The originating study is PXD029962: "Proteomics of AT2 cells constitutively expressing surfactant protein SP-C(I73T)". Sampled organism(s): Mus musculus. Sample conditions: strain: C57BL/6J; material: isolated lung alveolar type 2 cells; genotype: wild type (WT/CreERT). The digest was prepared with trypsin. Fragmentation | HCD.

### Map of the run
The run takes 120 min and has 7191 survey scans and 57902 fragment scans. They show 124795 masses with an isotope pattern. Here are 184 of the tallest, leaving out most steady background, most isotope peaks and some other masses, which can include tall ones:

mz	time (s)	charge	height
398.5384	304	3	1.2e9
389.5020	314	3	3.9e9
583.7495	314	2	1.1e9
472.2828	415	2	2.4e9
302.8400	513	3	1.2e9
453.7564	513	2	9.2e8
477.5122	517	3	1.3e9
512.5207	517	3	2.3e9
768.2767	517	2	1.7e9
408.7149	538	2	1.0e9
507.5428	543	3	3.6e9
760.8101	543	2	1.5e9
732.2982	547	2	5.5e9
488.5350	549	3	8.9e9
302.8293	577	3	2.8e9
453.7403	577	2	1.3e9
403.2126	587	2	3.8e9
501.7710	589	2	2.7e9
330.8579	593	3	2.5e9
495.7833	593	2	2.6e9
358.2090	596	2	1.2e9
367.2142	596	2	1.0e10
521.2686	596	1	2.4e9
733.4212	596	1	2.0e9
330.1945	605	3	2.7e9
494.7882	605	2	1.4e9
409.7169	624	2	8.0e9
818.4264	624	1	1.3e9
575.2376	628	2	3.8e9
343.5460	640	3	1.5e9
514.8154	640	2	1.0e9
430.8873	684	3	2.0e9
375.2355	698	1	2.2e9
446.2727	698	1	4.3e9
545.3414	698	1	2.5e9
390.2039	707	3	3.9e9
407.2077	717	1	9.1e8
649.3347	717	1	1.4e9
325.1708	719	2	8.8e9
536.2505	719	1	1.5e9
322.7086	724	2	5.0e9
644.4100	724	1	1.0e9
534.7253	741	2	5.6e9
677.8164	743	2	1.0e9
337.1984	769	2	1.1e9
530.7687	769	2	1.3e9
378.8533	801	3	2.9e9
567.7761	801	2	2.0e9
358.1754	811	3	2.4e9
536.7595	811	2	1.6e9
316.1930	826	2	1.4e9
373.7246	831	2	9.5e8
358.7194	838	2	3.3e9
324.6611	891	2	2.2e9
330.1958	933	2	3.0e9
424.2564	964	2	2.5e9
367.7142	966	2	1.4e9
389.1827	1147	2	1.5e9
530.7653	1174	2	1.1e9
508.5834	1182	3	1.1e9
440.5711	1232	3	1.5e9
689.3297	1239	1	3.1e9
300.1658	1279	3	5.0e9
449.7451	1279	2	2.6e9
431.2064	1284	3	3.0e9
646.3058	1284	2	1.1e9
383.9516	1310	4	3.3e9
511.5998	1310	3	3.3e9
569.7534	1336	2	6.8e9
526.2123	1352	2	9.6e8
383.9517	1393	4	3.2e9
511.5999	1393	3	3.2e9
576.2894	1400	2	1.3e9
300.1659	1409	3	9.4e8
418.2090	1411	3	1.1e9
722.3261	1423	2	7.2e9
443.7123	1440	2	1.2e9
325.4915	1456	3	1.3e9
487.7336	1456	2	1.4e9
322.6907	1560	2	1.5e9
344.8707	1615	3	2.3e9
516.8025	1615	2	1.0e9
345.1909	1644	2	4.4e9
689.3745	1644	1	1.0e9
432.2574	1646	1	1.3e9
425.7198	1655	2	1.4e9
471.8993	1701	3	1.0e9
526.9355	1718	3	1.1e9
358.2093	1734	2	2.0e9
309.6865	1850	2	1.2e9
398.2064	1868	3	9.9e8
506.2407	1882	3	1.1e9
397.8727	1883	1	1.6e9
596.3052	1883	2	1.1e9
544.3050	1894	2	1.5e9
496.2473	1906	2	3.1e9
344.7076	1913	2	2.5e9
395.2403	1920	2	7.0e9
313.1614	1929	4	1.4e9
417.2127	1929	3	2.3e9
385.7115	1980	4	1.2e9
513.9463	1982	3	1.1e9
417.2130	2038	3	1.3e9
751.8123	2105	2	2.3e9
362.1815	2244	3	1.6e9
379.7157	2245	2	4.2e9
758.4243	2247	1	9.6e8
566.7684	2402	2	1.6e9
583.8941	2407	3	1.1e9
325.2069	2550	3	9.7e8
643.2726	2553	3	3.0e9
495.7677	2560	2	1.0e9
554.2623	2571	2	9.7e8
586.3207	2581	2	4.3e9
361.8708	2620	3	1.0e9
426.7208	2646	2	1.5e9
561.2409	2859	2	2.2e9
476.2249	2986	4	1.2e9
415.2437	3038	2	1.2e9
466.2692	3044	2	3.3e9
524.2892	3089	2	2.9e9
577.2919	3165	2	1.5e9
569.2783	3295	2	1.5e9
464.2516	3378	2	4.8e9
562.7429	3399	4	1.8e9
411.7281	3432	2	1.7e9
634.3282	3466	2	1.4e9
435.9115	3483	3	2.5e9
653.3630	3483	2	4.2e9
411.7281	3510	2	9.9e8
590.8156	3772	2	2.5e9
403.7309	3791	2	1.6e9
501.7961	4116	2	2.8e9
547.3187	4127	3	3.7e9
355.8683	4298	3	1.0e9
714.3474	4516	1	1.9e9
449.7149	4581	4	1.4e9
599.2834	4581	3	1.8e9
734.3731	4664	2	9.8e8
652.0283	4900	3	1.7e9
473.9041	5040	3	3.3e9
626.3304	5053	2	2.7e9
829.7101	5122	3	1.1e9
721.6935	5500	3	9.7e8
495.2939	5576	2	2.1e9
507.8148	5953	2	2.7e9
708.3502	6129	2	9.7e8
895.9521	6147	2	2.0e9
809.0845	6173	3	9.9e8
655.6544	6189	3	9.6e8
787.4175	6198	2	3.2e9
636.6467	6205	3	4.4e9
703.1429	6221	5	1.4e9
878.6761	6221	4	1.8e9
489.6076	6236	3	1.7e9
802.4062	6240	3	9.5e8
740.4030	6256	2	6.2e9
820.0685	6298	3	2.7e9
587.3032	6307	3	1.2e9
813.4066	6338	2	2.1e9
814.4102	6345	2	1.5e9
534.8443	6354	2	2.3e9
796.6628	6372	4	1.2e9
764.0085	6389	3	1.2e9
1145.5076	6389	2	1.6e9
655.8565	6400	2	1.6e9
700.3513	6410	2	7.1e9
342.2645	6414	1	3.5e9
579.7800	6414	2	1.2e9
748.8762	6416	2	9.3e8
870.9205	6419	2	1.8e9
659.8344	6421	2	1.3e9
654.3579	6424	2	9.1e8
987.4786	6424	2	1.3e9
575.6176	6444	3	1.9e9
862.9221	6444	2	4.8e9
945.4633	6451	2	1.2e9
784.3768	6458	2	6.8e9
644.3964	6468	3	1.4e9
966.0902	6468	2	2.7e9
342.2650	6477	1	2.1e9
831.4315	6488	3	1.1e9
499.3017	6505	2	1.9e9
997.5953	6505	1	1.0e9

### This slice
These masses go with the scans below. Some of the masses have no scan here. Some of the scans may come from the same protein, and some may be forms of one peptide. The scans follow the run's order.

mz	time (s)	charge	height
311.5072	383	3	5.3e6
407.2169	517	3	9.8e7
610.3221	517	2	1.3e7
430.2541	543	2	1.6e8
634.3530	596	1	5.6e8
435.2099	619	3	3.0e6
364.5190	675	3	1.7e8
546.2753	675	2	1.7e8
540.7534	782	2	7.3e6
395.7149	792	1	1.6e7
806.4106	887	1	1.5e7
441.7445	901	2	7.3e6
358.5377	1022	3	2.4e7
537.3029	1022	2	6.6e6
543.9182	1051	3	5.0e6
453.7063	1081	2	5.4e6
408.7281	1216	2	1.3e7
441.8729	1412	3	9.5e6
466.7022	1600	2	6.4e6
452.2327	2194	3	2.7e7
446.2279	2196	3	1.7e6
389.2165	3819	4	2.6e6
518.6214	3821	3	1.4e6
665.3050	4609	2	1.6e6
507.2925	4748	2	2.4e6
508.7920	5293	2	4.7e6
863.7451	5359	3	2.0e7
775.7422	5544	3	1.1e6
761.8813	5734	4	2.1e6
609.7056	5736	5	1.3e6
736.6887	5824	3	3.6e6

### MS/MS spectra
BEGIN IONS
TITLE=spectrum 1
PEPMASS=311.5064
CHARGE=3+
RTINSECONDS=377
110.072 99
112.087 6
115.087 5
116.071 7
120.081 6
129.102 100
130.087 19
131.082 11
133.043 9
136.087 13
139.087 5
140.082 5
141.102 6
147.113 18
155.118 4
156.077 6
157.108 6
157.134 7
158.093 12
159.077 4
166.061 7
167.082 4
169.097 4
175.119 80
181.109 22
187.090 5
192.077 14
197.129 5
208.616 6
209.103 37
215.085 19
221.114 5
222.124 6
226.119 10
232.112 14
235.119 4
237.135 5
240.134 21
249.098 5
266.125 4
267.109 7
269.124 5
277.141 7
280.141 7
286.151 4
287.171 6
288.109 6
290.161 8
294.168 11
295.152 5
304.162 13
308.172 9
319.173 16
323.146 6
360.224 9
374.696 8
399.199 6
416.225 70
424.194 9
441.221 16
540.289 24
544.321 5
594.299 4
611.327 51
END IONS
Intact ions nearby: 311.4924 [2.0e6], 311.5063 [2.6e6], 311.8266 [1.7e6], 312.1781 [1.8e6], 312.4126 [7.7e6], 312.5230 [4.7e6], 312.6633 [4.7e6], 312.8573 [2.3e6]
Peptide call: LAHAVHER
Match probability: 90%
Not ruled out: n/a
Source protein: Acyl-coenzyme A thioesterase 1 (Acot1, O55137)
Ions assigned: 110.072 imm. H, 112.087 imm. R-NH3, 157.108 y1-H2O, 157.134 a2, 158.093 y1-NH3, 175.119 y1, 221.114 y3²⁺, 280.141 int AHA, 286.151 y2-H2O, 304.162 y2, 308.172 int HAV, 374.696 y6²⁺, 424.194 y3-NH3, 441.221 y3, 540.289 y4, 594.299 y5-NH3, 611.327 y5

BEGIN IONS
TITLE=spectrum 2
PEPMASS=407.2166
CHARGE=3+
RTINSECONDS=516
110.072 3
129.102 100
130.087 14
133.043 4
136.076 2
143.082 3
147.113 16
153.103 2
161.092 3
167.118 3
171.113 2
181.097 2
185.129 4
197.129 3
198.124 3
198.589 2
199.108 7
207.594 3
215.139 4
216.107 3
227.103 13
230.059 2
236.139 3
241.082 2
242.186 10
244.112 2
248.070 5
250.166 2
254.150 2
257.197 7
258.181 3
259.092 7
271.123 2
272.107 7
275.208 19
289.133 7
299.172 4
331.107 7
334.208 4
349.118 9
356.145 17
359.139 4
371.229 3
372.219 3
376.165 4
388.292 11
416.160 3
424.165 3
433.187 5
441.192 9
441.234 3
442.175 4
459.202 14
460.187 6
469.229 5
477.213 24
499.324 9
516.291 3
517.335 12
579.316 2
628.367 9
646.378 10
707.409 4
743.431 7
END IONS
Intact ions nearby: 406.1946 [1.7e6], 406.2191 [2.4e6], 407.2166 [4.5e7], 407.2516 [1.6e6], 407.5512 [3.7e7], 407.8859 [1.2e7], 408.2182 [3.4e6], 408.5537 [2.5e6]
Peptide call: KC(+57.02)STPEEIKK
Match probability: 99%
Not ruled out: n/a
Source protein: Destrin (Dstn, Q9R0P5)
Ions assigned: 129.102 y1-H2O, 130.087 y1-NH3, 133.043 imm. C(cam), 147.113 y1, 250.166 y4-H2O²⁺, 257.197 y2-H2O, 258.181 y2-NH3, 271.123 b2-H2O, 272.107 b2-NH3, 275.208 y2, 289.133 b2, 331.107 int C(+57.02)ST-H2O, 349.118 int C(+57.02)ST, 356.145 int PEE, 359.139 b3-NH3, 371.229 int EIK, 372.219 y6²⁺, 376.165 b3, 388.292 y3, 459.202 b4-H2O, 460.187 b4-NH3, 469.229 int PEEI, 477.213 b4, 499.324 y4-H2O, 517.335 y4, 628.367 y5-H2O, 646.378 y5, 743.431 y6

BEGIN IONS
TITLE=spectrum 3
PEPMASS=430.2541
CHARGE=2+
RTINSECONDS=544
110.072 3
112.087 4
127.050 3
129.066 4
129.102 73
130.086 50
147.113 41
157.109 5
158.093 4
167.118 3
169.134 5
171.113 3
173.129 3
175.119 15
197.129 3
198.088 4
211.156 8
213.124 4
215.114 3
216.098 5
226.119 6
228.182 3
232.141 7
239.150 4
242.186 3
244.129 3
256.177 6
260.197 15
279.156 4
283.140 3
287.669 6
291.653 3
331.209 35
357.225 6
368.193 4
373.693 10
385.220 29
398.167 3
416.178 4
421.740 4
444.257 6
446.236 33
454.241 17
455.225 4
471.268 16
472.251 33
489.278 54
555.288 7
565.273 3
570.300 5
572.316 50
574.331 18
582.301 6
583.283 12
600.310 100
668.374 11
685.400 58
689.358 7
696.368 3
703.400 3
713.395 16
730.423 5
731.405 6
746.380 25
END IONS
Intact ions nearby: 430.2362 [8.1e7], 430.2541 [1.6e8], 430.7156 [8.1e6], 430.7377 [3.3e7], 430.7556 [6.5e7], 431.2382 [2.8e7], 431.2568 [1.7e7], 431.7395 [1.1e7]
Peptide call: RVESQLK
Match probability: 99%
Not ruled out: n/a
Source protein: Aspartate aminotransferase, mitochondrial (Got2, P05202)
Ions assigned: 112.087 imm. R-NH3, 129.102 y1-H2O, 130.086 y1-NH3, 147.113 y1, 198.088 int SQ-H2O, 216.098 int SQ, 228.182 a2, 239.150 b2-NH3, 242.186 y2-H2O, 256.177 b2, 260.197 y2, 291.653 b5-H2O²⁺, 357.225 a3, 368.193 b3-NH3, 385.220 b3, 421.740 precursor-NH3²⁺, 444.257 a4, 454.241 b4-H2O, 455.225 b4-NH3, 472.251 b4, 572.316 a5, 582.301 b5-H2O, 583.283 b5-NH3, 600.310 b5, 685.400 a6, 696.368 b6-NH3, 703.400 y6, 713.395 b6

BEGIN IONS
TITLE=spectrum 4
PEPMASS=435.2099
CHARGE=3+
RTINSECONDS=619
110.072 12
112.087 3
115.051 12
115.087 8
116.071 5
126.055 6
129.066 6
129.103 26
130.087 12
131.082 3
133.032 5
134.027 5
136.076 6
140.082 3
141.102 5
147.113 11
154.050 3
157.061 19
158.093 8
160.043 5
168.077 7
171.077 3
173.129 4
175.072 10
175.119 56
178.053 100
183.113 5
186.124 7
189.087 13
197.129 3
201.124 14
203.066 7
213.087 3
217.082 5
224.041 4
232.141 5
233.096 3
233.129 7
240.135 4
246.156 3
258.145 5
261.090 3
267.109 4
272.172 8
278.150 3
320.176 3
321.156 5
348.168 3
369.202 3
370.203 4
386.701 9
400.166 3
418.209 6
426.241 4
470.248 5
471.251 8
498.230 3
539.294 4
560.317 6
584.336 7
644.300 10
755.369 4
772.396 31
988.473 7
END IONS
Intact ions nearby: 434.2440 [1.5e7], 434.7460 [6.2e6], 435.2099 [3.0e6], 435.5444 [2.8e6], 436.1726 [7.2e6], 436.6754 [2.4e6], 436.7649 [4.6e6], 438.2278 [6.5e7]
Peptide call: SDISEPDREQK
Match probability: 99%
Not ruled out: n/a
Source protein: THO complex subunit 2 (Thoc2, B1AZI6)
Ions assigned: 112.087 imm. R-NH3, 129.103 y1-H2O, 130.087 y1-NH3, 147.113 y1, 175.072 a2, 203.066 b2, 258.145 y2-NH3, 386.701 y6²⁺, 560.317 y4, 755.369 y6-NH3, 772.396 y6, 988.473 y8

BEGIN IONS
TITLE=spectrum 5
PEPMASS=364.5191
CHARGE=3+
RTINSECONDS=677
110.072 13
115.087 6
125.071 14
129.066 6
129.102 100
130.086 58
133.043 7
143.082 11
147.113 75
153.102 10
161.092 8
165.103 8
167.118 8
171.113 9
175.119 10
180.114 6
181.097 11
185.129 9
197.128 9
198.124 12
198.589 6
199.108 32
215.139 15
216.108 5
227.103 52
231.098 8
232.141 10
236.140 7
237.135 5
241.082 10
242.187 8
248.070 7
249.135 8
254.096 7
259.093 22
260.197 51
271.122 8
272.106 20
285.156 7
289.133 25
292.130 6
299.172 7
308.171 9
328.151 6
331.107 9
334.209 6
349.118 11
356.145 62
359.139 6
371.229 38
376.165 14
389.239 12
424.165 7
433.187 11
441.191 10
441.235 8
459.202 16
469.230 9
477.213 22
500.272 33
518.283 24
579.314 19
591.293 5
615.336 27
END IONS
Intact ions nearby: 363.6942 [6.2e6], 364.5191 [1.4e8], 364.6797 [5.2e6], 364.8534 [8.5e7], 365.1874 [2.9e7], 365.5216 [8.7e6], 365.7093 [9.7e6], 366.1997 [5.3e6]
Relative to scan 2, the neutral mass is about 128.09 Da lighter. Shared peaks include that scan's b2, b3, b4 and y1. Shifted by that mass, divided by the ion's charge: scan 2's y3 to 260.197 (y2 here), y4 to 389.239 (y3 here), y5 to 518.283 (y4 here), y6 to 615.336 (y5 here), y6²⁺ to 308.171 (y5²⁺ here).
Peptide call: KC(+57.02)STPEEIK
Match probability: 99%
Not ruled out: n/a
Source protein: Destrin (Dstn, Q9R0P5)
Ions assigned: 129.102 y1-H2O, 130.086 y1-NH3, 133.043 imm. C(cam), 147.113 y1, 171.113 int TP-CO, 181.097 int TP-H2O, 199.108 int TP, 227.103 int PE, 231.098 int EE-CO, 241.082 int EE-H2O, 242.187 y2-H2O, 248.070 int C(+57.02)S, 259.093 int EE, 260.197 y2, 271.122 b2-H2O, 272.106 b2-NH3, 289.133 b2, 308.171 y5²⁺, 328.151 int TPE, 331.107 int C(+57.02)ST-H2O, 349.118 int C(+57.02)ST, 356.145 int PEE, 359.139 b3-NH3, 371.229 y3-H2O, 376.165 b3, 389.239 y3, 459.202 b4-H2O, 469.230 int PEEI, 477.213 b4, 500.272 y4-H2O, 518.283 y4, 615.336 y5

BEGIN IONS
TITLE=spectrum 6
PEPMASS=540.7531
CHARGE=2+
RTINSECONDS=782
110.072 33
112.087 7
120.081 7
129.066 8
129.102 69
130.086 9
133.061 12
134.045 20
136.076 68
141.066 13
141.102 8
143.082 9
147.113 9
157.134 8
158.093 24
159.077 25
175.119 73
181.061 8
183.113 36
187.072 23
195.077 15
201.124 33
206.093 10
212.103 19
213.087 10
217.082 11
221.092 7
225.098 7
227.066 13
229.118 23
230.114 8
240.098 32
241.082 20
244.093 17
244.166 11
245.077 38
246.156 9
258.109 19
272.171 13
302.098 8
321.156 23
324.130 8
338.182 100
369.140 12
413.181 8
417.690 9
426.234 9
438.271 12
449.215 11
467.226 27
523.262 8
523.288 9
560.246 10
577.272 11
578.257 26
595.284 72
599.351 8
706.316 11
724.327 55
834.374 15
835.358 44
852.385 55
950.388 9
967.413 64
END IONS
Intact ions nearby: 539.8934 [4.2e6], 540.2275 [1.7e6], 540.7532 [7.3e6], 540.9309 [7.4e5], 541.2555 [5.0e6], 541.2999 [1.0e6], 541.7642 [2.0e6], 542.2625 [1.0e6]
Peptide call: LDQEQEYR
Match probability: 99%
Not ruled out: n/a
Source protein: Afadin (Afdn, Q9QZQ1)
Ions assigned: 112.087 imm. R-NH3, 136.076 imm. Y, 158.093 y1-NH3, 175.119 y1, 201.124 a2, 229.118 b2, 230.114 int QE-CO, 240.098 int QE-H2O, 244.093 int DQ, 258.109 int QE, 321.156 y2-NH3, 338.182 y2, 417.690 y6-H2O²⁺, 449.215 y3-H2O, 467.226 y3, 577.272 y4-H2O, 578.257 y4-NH3, 595.284 y4, 706.316 y5-H2O, 724.327 y5, 834.374 y6-H2O, 835.358 y6-NH3, 852.385 y6, 950.388 y7-NH3, 967.413 y7

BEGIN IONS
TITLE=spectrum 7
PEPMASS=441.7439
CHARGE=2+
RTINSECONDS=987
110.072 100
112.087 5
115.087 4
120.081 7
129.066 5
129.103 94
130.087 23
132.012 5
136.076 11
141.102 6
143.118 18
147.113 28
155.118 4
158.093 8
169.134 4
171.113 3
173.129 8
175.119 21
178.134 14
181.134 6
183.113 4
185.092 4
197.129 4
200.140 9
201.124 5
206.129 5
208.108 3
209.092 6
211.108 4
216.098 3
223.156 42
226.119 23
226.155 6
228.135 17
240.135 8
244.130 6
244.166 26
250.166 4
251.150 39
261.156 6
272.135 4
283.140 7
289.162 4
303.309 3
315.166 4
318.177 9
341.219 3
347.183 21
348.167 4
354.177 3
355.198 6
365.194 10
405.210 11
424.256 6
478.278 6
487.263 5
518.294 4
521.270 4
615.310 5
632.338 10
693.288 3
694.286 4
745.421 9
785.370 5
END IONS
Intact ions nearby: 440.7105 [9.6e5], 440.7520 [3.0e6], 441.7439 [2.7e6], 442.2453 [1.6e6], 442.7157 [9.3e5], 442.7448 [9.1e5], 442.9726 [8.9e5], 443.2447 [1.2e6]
Peptide call: HLNLSGNK
Match probability: 99%
Not ruled out: n/a
Source protein: Acidic leucine-rich nuclear phosphoprotein 32 family member A (Anp32a, O35381) (or a close relative)
Ions assigned: 110.072 imm. H, 129.103 y1-H2O, 130.087 y1-NH3, 147.113 y1, 173.129 int LS-CO, 183.113 int LS-H2O, 200.140 int LN-CO, 201.124 int LS, 223.156 a2, 228.135 int LN, 244.130 y2-NH3, 251.150 b2, 261.156 y2, 315.166 int NLS, 318.177 y3, 341.219 int LNL, 347.183 b3-H2O, 348.167 b3-NH3, 365.194 b3, 405.210 y4, 478.278 b4, 518.294 y5, 615.310 y6-NH3, 632.338 y6, 745.421 y7

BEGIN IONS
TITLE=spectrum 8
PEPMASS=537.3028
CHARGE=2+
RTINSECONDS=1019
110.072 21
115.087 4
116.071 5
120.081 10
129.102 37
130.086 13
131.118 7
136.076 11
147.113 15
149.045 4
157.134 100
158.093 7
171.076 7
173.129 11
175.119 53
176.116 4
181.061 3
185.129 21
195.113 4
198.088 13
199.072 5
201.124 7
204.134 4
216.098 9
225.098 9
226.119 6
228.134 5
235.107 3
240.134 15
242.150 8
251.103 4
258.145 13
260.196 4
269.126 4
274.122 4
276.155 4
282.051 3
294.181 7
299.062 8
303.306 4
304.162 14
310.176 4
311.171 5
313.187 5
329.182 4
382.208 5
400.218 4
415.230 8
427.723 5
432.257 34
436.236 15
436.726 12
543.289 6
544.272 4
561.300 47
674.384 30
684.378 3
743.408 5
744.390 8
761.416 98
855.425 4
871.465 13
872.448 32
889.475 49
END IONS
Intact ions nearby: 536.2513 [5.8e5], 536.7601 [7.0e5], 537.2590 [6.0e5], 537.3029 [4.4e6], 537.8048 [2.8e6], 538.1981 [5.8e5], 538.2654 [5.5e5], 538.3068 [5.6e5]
Peptide call: ALQSIEKER
Match probability: 99%
Not ruled out: n/a
Source protein: Transmembrane protein 205 (Tmem205, Q91XE8)
Ions assigned: 157.134 a2, 158.093 y1-NH3, 173.129 int SI-CO, 175.119 y1, 185.129 b2, 198.088 int QS-H2O, 201.124 int SI, 216.098 int QS, 240.134 int EK-H2O, 242.150 int LQ, 258.145 int EK, 304.162 y2, 313.187 b3, 329.182 y5-NH3²⁺, 382.208 b4-H2O, 400.218 b4, 415.230 y3-NH3, 432.257 y3, 436.236 y7-H2O²⁺, 436.726 y7-NH3²⁺, 543.289 y4-H2O, 544.272 y4-NH3, 561.300 y4, 674.384 y5, 743.408 y6-H2O, 744.390 y6-NH3, 761.416 y6, 871.465 y7-H2O, 872.448 y7-NH3, 889.475 y7

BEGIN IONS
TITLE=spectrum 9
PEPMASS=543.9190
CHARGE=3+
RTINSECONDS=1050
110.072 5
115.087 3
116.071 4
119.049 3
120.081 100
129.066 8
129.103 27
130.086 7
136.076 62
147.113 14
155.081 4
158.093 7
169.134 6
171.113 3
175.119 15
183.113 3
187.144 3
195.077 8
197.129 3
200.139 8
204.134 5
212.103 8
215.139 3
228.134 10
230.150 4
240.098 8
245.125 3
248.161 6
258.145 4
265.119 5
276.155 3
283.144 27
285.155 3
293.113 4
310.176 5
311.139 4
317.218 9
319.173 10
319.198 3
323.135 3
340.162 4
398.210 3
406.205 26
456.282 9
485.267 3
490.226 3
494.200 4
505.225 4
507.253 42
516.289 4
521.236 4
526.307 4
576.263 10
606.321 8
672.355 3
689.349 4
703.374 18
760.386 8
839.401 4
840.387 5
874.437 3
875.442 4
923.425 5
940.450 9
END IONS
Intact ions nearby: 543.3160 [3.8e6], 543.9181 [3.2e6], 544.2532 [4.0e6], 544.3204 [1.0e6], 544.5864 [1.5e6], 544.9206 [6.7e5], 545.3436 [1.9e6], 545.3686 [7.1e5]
Peptide call: unknown

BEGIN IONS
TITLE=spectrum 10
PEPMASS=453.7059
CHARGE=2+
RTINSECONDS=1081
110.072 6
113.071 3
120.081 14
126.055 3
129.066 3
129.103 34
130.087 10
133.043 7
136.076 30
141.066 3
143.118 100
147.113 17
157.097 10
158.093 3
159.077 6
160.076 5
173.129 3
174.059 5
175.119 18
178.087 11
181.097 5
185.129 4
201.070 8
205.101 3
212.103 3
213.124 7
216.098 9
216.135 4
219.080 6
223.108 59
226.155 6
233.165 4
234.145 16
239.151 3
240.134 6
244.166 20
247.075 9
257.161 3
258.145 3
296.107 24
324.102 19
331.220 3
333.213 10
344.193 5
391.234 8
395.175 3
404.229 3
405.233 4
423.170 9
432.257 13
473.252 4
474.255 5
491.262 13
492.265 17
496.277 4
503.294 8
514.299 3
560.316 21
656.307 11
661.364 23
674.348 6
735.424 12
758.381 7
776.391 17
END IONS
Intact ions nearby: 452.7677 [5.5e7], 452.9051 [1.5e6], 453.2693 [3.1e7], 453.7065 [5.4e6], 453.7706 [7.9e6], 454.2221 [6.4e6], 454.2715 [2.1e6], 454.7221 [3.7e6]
Peptide call: SYC(+57.02)YVSK
Match probability: 99%
Not ruled out: n/a
Source protein: Isopentenyl-diphosphate Delta-isomerase 1 (Idi1, P58044)
Ions assigned: 129.103 y1-H2O, 130.087 y1-NH3, 133.043 imm. C(cam), 136.076 imm. Y, 147.113 y1, 216.135 y2-H2O, 223.108 a2, 234.145 y2, 333.213 y3, 423.170 int C(+57.02)YV, 496.277 y4, 656.307 y5

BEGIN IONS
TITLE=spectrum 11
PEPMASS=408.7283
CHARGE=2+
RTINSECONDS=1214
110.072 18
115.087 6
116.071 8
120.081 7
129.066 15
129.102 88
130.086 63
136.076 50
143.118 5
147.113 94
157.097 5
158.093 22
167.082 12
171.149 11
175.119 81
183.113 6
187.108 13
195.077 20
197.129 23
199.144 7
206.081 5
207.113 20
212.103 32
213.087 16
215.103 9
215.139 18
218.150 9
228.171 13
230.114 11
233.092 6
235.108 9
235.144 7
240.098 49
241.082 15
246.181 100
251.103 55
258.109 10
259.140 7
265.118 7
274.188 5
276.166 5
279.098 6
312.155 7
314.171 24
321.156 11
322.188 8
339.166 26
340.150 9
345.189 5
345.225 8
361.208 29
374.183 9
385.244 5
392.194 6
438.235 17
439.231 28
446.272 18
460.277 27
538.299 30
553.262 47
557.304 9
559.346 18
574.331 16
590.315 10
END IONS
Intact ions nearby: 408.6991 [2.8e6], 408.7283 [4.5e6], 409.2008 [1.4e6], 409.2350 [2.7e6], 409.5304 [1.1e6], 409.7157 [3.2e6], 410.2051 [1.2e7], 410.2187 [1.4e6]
Peptide call: QEVVDVK
Match probability: 99%
Not ruled out: n/a
Source protein: Endoplasmic reticulum aminopeptidase 1 (Erap1, Q9EQH2)
Ions assigned: 129.102 y1-H2O, 130.086 y1-NH3, 147.113 y1, 228.171 y2-H2O, 230.114 a2, 240.098 b2-H2O, 241.082 b2-NH3, 246.181 y2, 258.109 b2, 314.171 int VVD, 339.166 b3-H2O, 340.150 b3-NH3, 361.208 y3, 438.235 b4-H2O, 460.277 y4, 553.262 b5-H2O, 559.346 y5

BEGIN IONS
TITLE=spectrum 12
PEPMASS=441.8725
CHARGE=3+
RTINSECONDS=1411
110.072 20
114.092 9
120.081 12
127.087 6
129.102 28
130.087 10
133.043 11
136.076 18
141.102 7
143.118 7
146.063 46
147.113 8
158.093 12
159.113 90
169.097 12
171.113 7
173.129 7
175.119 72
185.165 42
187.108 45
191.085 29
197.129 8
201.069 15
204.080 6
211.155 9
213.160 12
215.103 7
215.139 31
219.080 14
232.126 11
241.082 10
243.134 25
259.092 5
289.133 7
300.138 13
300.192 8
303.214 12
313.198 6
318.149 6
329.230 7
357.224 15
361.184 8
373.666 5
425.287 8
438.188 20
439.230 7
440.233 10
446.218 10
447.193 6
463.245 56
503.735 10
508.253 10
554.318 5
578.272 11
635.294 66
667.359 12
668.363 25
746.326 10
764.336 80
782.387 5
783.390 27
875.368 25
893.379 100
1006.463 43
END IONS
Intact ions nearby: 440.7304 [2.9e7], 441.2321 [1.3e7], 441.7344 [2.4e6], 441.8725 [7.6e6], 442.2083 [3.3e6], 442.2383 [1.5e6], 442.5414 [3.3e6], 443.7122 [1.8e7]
Peptide call: MSVIEEGDC(+57.02)KR
Match probability: 99%
Not ruled out: n/a
Source protein: Glycogen phosphorylase, brain form (Pygb, Q8CI94)
Ions assigned: 133.043 imm. C(cam), 158.093 y1-NH3, 159.113 int SV-CO, 169.097 int SV-H2O, 175.119 y1, 185.165 int VI-CO, 187.108 int SV, 191.085 a2, 201.069 b2-H2O, 213.160 int VI, 215.139 int IE-CO, 219.080 b2, 232.126 y3²⁺, 241.082 int EE-H2O, 243.134 int IE, 259.092 int EE, 289.133 int C(+57.02)K, 300.138 b3-H2O, 300.192 int SVI, 303.214 y2, 318.149 b3, 373.666 y6-H2O²⁺, 438.188 y7-H2O²⁺, 446.218 y3-NH3, 447.193 y7²⁺, 463.245 y3, 503.735 y8²⁺, 578.272 y4, 635.294 y5, 764.336 y6, 875.368 y7-H2O, 893.379 y7, 1006.463 y8

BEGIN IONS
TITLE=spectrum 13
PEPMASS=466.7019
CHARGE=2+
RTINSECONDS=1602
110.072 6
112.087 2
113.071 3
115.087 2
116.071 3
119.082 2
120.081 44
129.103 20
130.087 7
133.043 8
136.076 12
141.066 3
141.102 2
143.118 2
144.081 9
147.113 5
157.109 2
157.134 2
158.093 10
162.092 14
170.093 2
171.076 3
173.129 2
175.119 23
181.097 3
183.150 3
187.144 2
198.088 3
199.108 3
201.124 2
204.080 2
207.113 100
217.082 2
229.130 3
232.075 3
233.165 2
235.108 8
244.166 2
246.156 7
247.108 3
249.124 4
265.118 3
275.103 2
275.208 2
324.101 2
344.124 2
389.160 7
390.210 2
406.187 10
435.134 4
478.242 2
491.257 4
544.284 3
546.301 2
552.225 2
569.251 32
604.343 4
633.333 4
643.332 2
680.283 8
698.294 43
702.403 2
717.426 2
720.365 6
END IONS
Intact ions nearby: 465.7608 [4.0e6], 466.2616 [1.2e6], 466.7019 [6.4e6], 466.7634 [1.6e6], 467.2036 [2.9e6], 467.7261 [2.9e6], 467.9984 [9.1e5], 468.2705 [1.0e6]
Peptide call: SFEYC(+57.02)AR
Match probability: 85%
Not ruled out: n/a
Source protein: Mitochondrial Rho GTPase 1 (Rhot1, Q8BG51)
Ions assigned: 112.087 imm. R-NH3, 120.081 imm. F, 133.043 imm. C(cam), 136.076 imm. Y, 157.109 y1-H2O, 158.093 y1-NH3, 175.119 y1, 204.080 int C(+57.02)A-CO, 207.113 a2, 229.130 y2-NH3, 232.075 int C(+57.02)A, 235.108 b2, 246.156 y2, 324.101 int YC(+57.02), 389.160 y3-NH3, 406.187 y3, 552.225 y4-NH3, 569.251 y4, 680.283 y5-H2O, 698.294 y5

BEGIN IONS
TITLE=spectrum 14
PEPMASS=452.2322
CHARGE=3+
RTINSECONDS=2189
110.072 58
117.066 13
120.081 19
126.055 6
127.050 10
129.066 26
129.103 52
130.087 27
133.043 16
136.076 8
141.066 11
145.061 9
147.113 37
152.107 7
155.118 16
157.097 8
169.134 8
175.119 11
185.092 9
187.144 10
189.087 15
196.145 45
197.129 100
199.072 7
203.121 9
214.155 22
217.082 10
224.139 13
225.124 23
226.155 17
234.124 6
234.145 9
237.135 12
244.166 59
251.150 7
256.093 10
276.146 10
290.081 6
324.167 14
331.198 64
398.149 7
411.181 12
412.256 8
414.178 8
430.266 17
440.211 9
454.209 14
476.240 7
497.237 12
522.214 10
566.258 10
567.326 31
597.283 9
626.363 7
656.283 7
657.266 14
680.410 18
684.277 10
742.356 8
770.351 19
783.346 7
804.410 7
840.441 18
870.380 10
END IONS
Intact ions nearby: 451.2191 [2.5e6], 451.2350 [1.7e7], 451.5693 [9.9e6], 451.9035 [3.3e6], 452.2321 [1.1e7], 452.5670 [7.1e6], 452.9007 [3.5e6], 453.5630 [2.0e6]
Peptide call: QLGSEC(+57.02)LHVSPK
Match probability: 99%
Not ruled out: n/a
Source protein: Acyl-coenzyme A thioesterase 1 (Acot1, O55137)
Ions assigned: 110.072 imm. H, 117.066 int GS-CO, 127.050 int GS-H2O, 129.103 y1-H2O, 130.087 y1-NH3, 133.043 imm. C(cam), 145.061 int GS, 147.113 y1, 157.097 y3-H2O²⁺, 185.092 int SP, 189.087 int SE-CO, 199.072 int SE-H2O, 214.155 a2, 217.082 int SE, 224.139 b2-H2O, 225.124 b2-NH3, 226.155 y2-H2O, 237.135 int HV, 244.166 y2, 251.150 int LH, 290.081 int EC(+57.02), 324.167 int HVS, 331.198 y3, 411.181 int C(+57.02)LH, 412.256 y4-H2O, 430.266 y4, 454.209 b8-H2O²⁺, 476.240 y8-H2O²⁺, 497.237 b5-H2O, 567.326 y5, 657.266 b6-H2O, 680.410 y6, 770.351 b7-H2O, 840.441 y7

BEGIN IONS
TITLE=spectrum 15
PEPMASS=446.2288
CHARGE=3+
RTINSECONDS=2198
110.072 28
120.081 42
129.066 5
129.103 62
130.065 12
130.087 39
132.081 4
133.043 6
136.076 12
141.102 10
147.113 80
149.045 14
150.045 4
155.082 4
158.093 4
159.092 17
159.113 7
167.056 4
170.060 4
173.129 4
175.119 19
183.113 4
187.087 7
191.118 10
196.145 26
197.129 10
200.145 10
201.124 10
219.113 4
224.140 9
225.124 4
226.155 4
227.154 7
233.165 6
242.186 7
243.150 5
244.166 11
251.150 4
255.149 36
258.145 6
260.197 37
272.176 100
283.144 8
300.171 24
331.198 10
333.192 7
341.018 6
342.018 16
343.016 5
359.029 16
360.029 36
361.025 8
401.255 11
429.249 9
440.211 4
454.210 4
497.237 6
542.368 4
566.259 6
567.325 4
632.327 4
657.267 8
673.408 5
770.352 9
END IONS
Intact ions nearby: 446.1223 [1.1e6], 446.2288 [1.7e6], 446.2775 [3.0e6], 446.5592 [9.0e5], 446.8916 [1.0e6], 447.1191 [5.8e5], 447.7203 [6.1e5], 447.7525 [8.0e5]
Peptide call: QLGS(-18.01)EC(+57.02)LHVSPK
Match probability: 45%
Not ruled out: QLGSE(-18.01)C(+57.02)LHVSPK, probability 40%
Source protein: Acyl-coenzyme A thioesterase 1 (Acot1, O55137)
Ions assigned for the first candidate: 110.072 imm. H, 129.103 y1-H2O, 130.087 y1-NH3, 133.043 imm. C(cam), 147.113 y1, 224.140 b2-H2O, 225.124 b2-NH3, 226.155 y2-H2O, 244.166 y2, 331.198 y3, 454.210 b8²⁺, 497.237 b5, 567.325 y5, 657.267 b6, 770.352 b7

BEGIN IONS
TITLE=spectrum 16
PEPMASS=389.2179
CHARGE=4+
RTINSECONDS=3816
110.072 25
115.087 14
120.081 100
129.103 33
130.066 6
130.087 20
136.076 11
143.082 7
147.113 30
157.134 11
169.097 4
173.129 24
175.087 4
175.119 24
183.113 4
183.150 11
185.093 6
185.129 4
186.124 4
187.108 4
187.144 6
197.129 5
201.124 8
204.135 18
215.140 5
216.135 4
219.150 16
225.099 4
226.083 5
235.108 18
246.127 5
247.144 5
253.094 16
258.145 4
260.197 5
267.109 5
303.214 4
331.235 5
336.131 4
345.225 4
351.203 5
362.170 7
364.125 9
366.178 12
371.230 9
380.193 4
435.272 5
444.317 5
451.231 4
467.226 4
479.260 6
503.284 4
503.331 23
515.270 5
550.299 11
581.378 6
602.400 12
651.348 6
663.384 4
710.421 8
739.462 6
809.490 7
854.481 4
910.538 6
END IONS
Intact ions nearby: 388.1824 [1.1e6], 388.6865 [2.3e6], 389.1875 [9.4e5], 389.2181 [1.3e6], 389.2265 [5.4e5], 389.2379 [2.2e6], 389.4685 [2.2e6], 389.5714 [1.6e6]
Peptide call: FVDPIQDHVLSKR
Match probability: 99%
Not ruled out: n/a
Source protein: Afadin (Afdn, Q9QZQ1)
Ions assigned: 110.072 imm. H, 120.081 imm. F, 175.119 y1, 219.150 a2, 247.144 b2, 303.214 y2, 362.170 b3, 503.331 y4, 602.400 y5, 739.462 y6, 854.481 y7
Further peaks fit a co-eluting peptide: IDHLALLNEK, charge 3, m/z 389.23; its peaks: 147.113 y1, 366.178 b3, 479.260 b4, 503.284 y4, 550.299 b5, 663.384 b6

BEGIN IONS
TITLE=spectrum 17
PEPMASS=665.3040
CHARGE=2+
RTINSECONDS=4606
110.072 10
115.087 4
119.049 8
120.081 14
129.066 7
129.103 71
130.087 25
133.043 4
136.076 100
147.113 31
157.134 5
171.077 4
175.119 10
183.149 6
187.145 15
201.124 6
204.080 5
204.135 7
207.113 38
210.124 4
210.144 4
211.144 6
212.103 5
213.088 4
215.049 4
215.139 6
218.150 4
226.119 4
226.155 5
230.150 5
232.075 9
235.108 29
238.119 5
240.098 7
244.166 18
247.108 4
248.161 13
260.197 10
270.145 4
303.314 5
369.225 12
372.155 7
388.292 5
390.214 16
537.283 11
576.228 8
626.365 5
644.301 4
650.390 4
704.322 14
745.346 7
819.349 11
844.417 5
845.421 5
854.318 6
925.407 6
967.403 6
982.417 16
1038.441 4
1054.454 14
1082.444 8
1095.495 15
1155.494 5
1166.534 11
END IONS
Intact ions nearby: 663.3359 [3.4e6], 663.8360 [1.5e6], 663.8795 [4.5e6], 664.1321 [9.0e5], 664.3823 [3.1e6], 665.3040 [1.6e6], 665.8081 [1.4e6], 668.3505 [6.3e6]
Peptide call: YALYDASFETK, carrying a sodium ion in place of a proton (+21.982 Da) at an undetermined site
Match probability: 90%
Not ruled out: n/a
Source protein: Destrin (Dstn, Q9R0P5)
Ions assigned: 120.081 imm. F, 129.103 y1-H2O, 130.087 y1-NH3, 136.076 imm. Y, 147.113 y1, 207.113 a2, 230.150 y2-H2O, 235.108 b2, 248.161 y2, 704.322 y6, 819.349 y7, 982.417 y8, 1054.454 a9, 1082.444 b9, 1095.495 y9, 1166.534 y10

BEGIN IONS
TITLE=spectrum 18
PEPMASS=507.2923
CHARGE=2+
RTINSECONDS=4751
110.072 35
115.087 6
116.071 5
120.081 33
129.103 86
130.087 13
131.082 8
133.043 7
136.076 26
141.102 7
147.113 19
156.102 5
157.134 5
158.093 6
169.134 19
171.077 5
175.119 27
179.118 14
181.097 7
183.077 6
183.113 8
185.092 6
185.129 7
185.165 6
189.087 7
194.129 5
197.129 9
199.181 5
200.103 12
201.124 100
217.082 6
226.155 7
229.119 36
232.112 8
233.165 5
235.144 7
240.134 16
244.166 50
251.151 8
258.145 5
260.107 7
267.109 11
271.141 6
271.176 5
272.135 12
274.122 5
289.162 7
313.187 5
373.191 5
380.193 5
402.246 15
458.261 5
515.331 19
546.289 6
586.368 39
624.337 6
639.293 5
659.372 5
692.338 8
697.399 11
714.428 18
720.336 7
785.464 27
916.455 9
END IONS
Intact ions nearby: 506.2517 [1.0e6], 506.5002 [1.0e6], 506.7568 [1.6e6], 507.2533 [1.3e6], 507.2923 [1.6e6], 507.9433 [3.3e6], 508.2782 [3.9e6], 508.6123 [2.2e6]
Peptide call: DLAQALINR
Match probability: 99%
Not ruled out: n/a
Source protein: Nucleolar protein 1 (Nop2, E9QN31)
Ions assigned: 158.093 y1-NH3, 175.119 y1, 201.124 a2, 229.119 b2, 271.141 int AQA, 272.135 y2-NH3, 289.162 y2, 313.187 int LAQ, 402.246 y3, 515.331 y4, 586.368 y5, 697.399 y6-NH3, 714.428 y6, 785.464 y7

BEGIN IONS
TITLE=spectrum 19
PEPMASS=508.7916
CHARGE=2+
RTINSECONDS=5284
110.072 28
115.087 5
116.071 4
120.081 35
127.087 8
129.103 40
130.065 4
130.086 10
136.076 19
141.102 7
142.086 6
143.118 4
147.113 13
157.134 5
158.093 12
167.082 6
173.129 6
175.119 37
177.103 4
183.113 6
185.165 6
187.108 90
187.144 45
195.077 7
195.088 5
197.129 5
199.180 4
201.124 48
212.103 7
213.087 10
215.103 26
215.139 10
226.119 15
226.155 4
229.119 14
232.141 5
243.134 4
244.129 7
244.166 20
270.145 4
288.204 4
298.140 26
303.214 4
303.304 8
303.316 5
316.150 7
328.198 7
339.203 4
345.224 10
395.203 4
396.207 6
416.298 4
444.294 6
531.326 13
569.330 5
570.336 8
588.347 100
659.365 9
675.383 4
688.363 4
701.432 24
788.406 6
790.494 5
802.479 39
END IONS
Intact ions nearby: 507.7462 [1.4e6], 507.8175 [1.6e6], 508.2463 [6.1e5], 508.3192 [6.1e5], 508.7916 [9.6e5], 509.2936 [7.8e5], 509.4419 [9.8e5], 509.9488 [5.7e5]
Peptide call: DVTLGSVLGR
Match probability: 99%
Not ruled out: n/a
Source protein: Peroxisomal acyl-coenzyme A oxidase 1 (Acox1, Q9R0H0)
Ions assigned: 158.093 y1-NH3, 173.129 int VT-CO, 175.119 y1, 183.113 int VT-H2O, 187.108 a2, 187.144 int TL-CO, 197.129 int TL-H2O, 201.124 int VT, 215.103 b2, 215.139 int TL, 226.119 int GSV-H2O, 232.141 y2, 244.129 int GSV, 298.140 b3-H2O, 316.150 b3, 328.198 y3-NH3, 345.224 y3, 444.294 y4, 531.326 y5, 570.336 y6-H2O, 588.347 y6, 701.432 y7, 802.479 y8

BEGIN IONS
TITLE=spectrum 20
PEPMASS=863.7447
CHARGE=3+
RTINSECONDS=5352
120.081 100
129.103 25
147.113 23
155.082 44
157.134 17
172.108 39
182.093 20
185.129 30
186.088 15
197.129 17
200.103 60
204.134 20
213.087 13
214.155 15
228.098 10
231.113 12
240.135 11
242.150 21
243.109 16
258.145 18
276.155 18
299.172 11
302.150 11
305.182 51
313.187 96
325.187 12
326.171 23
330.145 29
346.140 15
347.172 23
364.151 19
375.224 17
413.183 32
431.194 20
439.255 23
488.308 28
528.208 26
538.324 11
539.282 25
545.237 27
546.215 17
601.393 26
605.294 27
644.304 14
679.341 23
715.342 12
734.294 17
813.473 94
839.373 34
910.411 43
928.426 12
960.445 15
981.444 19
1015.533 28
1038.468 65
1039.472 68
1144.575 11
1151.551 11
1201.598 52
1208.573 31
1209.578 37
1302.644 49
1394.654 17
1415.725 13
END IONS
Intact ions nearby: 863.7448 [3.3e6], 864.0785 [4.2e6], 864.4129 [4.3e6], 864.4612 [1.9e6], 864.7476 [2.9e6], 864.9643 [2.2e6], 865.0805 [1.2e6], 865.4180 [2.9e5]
Peptide call: unknown
Seems to contain ions of: LAQLTGESDPDLLVEK, charge 2, m/z 864.46; its peaks: 147.113 y1, 185.129 b2, 276.155 y2, 313.187 b3, 375.224 y3, 488.308 y4, 601.393 y5, 813.473 y7, 1015.533 y9, 1144.575 y10, 1201.598 y11, 1302.644 y12, 1415.725 y13

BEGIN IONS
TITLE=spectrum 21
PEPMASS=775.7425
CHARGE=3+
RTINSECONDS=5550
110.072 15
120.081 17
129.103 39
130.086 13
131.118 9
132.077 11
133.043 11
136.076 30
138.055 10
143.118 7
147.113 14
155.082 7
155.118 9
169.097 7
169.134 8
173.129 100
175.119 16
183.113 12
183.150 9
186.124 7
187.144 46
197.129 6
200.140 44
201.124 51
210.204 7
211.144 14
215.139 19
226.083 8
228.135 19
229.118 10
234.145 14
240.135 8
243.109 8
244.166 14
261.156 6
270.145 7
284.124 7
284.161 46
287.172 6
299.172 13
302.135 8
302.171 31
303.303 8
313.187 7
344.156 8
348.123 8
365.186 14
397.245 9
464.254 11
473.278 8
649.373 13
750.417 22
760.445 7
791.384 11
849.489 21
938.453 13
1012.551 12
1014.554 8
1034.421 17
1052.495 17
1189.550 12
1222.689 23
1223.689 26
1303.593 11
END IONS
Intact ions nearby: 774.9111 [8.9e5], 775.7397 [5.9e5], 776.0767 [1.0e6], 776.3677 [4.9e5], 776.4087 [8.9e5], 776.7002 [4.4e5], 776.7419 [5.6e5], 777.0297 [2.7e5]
Peptide call: SITIANQTNC(+57.02)PLYVTK(+57.02)VMSK
Match probability: 90%
Not ruled out: n/a
Source protein: Dihydropyrimidinase-related protein 2 (Dpysl2, O08553)
Ions assigned: 129.103 y1-H2O, 130.086 y1-NH3, 133.043 imm. C(cam), 136.076 imm. Y, 147.113 y1, 173.129 a2, 183.113 b2-H2O, 183.150 int PL-CO, 187.144 int IT-CO, 197.129 int IT-H2O, 201.124 b2, 211.144 int PL, 215.139 int IT, 234.145 y2, 243.109 int NQ, 284.161 b3-H2O, 287.172 int TK(+57.02), 299.172 int IAN, 302.171 b3, 344.156 int NQT, 365.186 y3, 397.245 b4-H2O, 464.254 y4, 473.278 int PLYV, 649.373 y5, 750.417 y6, 849.489 y7, 1012.551 y8, 1222.689 y10, 1223.689 y10 iso1

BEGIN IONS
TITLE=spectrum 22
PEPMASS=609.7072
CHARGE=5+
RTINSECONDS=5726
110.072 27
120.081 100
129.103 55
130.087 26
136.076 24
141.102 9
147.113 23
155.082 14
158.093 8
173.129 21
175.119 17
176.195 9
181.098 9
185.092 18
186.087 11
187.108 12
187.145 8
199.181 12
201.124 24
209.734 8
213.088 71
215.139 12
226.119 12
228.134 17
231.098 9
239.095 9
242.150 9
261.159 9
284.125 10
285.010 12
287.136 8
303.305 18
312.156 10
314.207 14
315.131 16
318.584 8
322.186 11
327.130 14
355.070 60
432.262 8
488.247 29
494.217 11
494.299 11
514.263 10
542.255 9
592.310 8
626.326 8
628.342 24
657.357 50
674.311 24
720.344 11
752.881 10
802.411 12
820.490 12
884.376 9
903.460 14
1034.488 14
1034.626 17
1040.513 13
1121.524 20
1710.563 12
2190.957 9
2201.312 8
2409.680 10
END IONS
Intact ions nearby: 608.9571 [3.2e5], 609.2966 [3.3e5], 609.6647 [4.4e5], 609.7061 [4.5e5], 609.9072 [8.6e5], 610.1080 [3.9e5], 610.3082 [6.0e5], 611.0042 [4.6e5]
Peptide call: GGAEVQIFAPDVPQMHVIDHTKGEPSER
Match probability: 90%
Not ruled out: n/a
Source protein: Glutamine amidotransferase-like class 1 domain-containing protein 3, mitochondrial (Gatd3, Q9D172)
Ions assigned: 110.072 imm. H, 120.081 imm. F, 158.093 a3, 175.119 y1, 186.087 b3, 284.125 int APD, 287.136 y2-NH3, 312.156 int PDV, 315.131 b4, 488.247 y4, 494.217 int PQMH, 514.263 a6, 542.255 b6, 674.311 y6, 752.881 y13²⁺, 802.411 b8, 903.460 y8, 1040.513 y9

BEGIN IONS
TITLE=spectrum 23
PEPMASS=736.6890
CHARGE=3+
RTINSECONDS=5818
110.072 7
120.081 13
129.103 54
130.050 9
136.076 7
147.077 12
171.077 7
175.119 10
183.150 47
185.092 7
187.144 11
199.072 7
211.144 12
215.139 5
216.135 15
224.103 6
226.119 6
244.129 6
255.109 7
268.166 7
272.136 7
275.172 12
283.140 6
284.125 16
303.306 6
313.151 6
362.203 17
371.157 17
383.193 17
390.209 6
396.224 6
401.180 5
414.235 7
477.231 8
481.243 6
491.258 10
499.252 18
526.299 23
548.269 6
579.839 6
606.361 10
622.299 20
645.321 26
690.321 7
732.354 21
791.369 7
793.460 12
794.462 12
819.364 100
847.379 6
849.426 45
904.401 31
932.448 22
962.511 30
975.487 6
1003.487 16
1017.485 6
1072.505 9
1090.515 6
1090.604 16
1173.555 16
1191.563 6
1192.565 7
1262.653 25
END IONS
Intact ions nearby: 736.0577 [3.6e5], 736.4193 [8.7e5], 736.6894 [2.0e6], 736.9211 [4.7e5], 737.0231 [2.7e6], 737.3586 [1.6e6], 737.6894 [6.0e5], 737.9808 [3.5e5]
Peptide call: DRPSFSEIASTLGDSPADSKQ
Match probability: 99%
Not ruled out: n/a
Source protein: Inactive tyrosine-protein kinase 7 (Ptk7, Q8BKG3)
Ions assigned: 120.081 imm. F, 130.050 y1-NH3, 147.077 y1, 185.092 int PS, 187.144 int TL-CO, 215.139 int TL, 216.135 int SK, 255.109 b2-NH3, 272.136 b2, 275.172 y2, 284.125 int PAD, 362.203 y3, 371.157 int DSPA, 401.180 b7-H2O²⁺, 477.231 y4, 499.252 int PADSK, 548.269 y5, 645.321 y6, 690.321 b6, 732.354 y7, 791.369 a7, 819.364 b7, 847.379 y8, 904.401 y9, 932.448 b8, 975.487 a9, 1003.487 b9, 1017.485 y10, 1072.505 b10-H2O, 1090.515 b10, 1173.555 b11-H2O, 1191.563 b11, 1192.565 b11 iso1

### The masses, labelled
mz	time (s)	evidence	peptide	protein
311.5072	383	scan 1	LAHAVHER	Acot1
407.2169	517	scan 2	KC(+57.02)STPEEIKK	Dstn
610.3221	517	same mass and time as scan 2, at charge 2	KC(+57.02)STPEEIKK	Dstn
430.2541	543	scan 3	RVESQLK	Got2
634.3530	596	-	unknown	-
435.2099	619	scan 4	SDISEPDREQK	Thoc2
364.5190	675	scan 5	KC(+57.02)STPEEIK	Dstn
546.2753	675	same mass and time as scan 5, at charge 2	KC(+57.02)STPEEIK	Dstn
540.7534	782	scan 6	LDQEQEYR	Afdn
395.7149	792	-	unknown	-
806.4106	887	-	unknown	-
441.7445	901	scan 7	HLNLSGNK	Anp32a (or a close relative)
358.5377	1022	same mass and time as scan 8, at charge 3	ALQSIEKER	Tmem205
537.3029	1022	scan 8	ALQSIEKER	Tmem205
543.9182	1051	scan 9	unknown	-
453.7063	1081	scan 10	SYC(+57.02)YVSK	Idi1
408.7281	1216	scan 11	QEVVDVK	Erap1
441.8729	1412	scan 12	MSVIEEGDC(+57.02)KR	Pygb
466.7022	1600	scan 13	SFEYC(+57.02)AR	Rhot1
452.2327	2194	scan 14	QLGSEC(+57.02)LHVSPK	Acot1
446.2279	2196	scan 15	QLGS(-18.01)EC(+57.02)LHVSPK (site uncertain)	Acot1
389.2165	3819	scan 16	FVDPIQDHVLSKR	Afdn
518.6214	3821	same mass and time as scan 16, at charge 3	FVDPIQDHVLSKR	Afdn
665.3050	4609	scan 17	YALYDASFETK + a sodium ion in place of a proton (+21.982 Da) (site open)	Dstn
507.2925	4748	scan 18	DLAQALINR	Nop2
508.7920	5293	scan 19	DVTLGSVLGR	Acox1
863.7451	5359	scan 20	unknown	-
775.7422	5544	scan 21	SITIANQTNC(+57.02)PLYVTK(+57.02)VMSK	Dpysl2
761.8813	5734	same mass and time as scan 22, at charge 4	GGAEVQIFAPDVPQMHVIDHTKGEPSER	Gatd3
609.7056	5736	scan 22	GGAEVQIFAPDVPQMHVIDHTKGEPSER	Gatd3
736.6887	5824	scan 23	DRPSFSEIASTLGDSPADSKQ	Ptk7

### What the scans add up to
- Scans 1, 14 and 15: 2 peptides of Acyl-coenzyme A thioesterase 1 (Acot1, O55137). These scans cover residues 120-127 and 407-418 of its 419 residues.
- Scans 2, 5 and 17: 3 peptides of Destrin (Dstn, Q9R0P5). These scans cover residues 22-31 and 82-92 of its 165 residues.
- Scans 6 and 16: 2 peptides of Afadin (Afdn, Q9QZQ1). These scans cover residues 499-511 and 578-585 of its 1820 residues.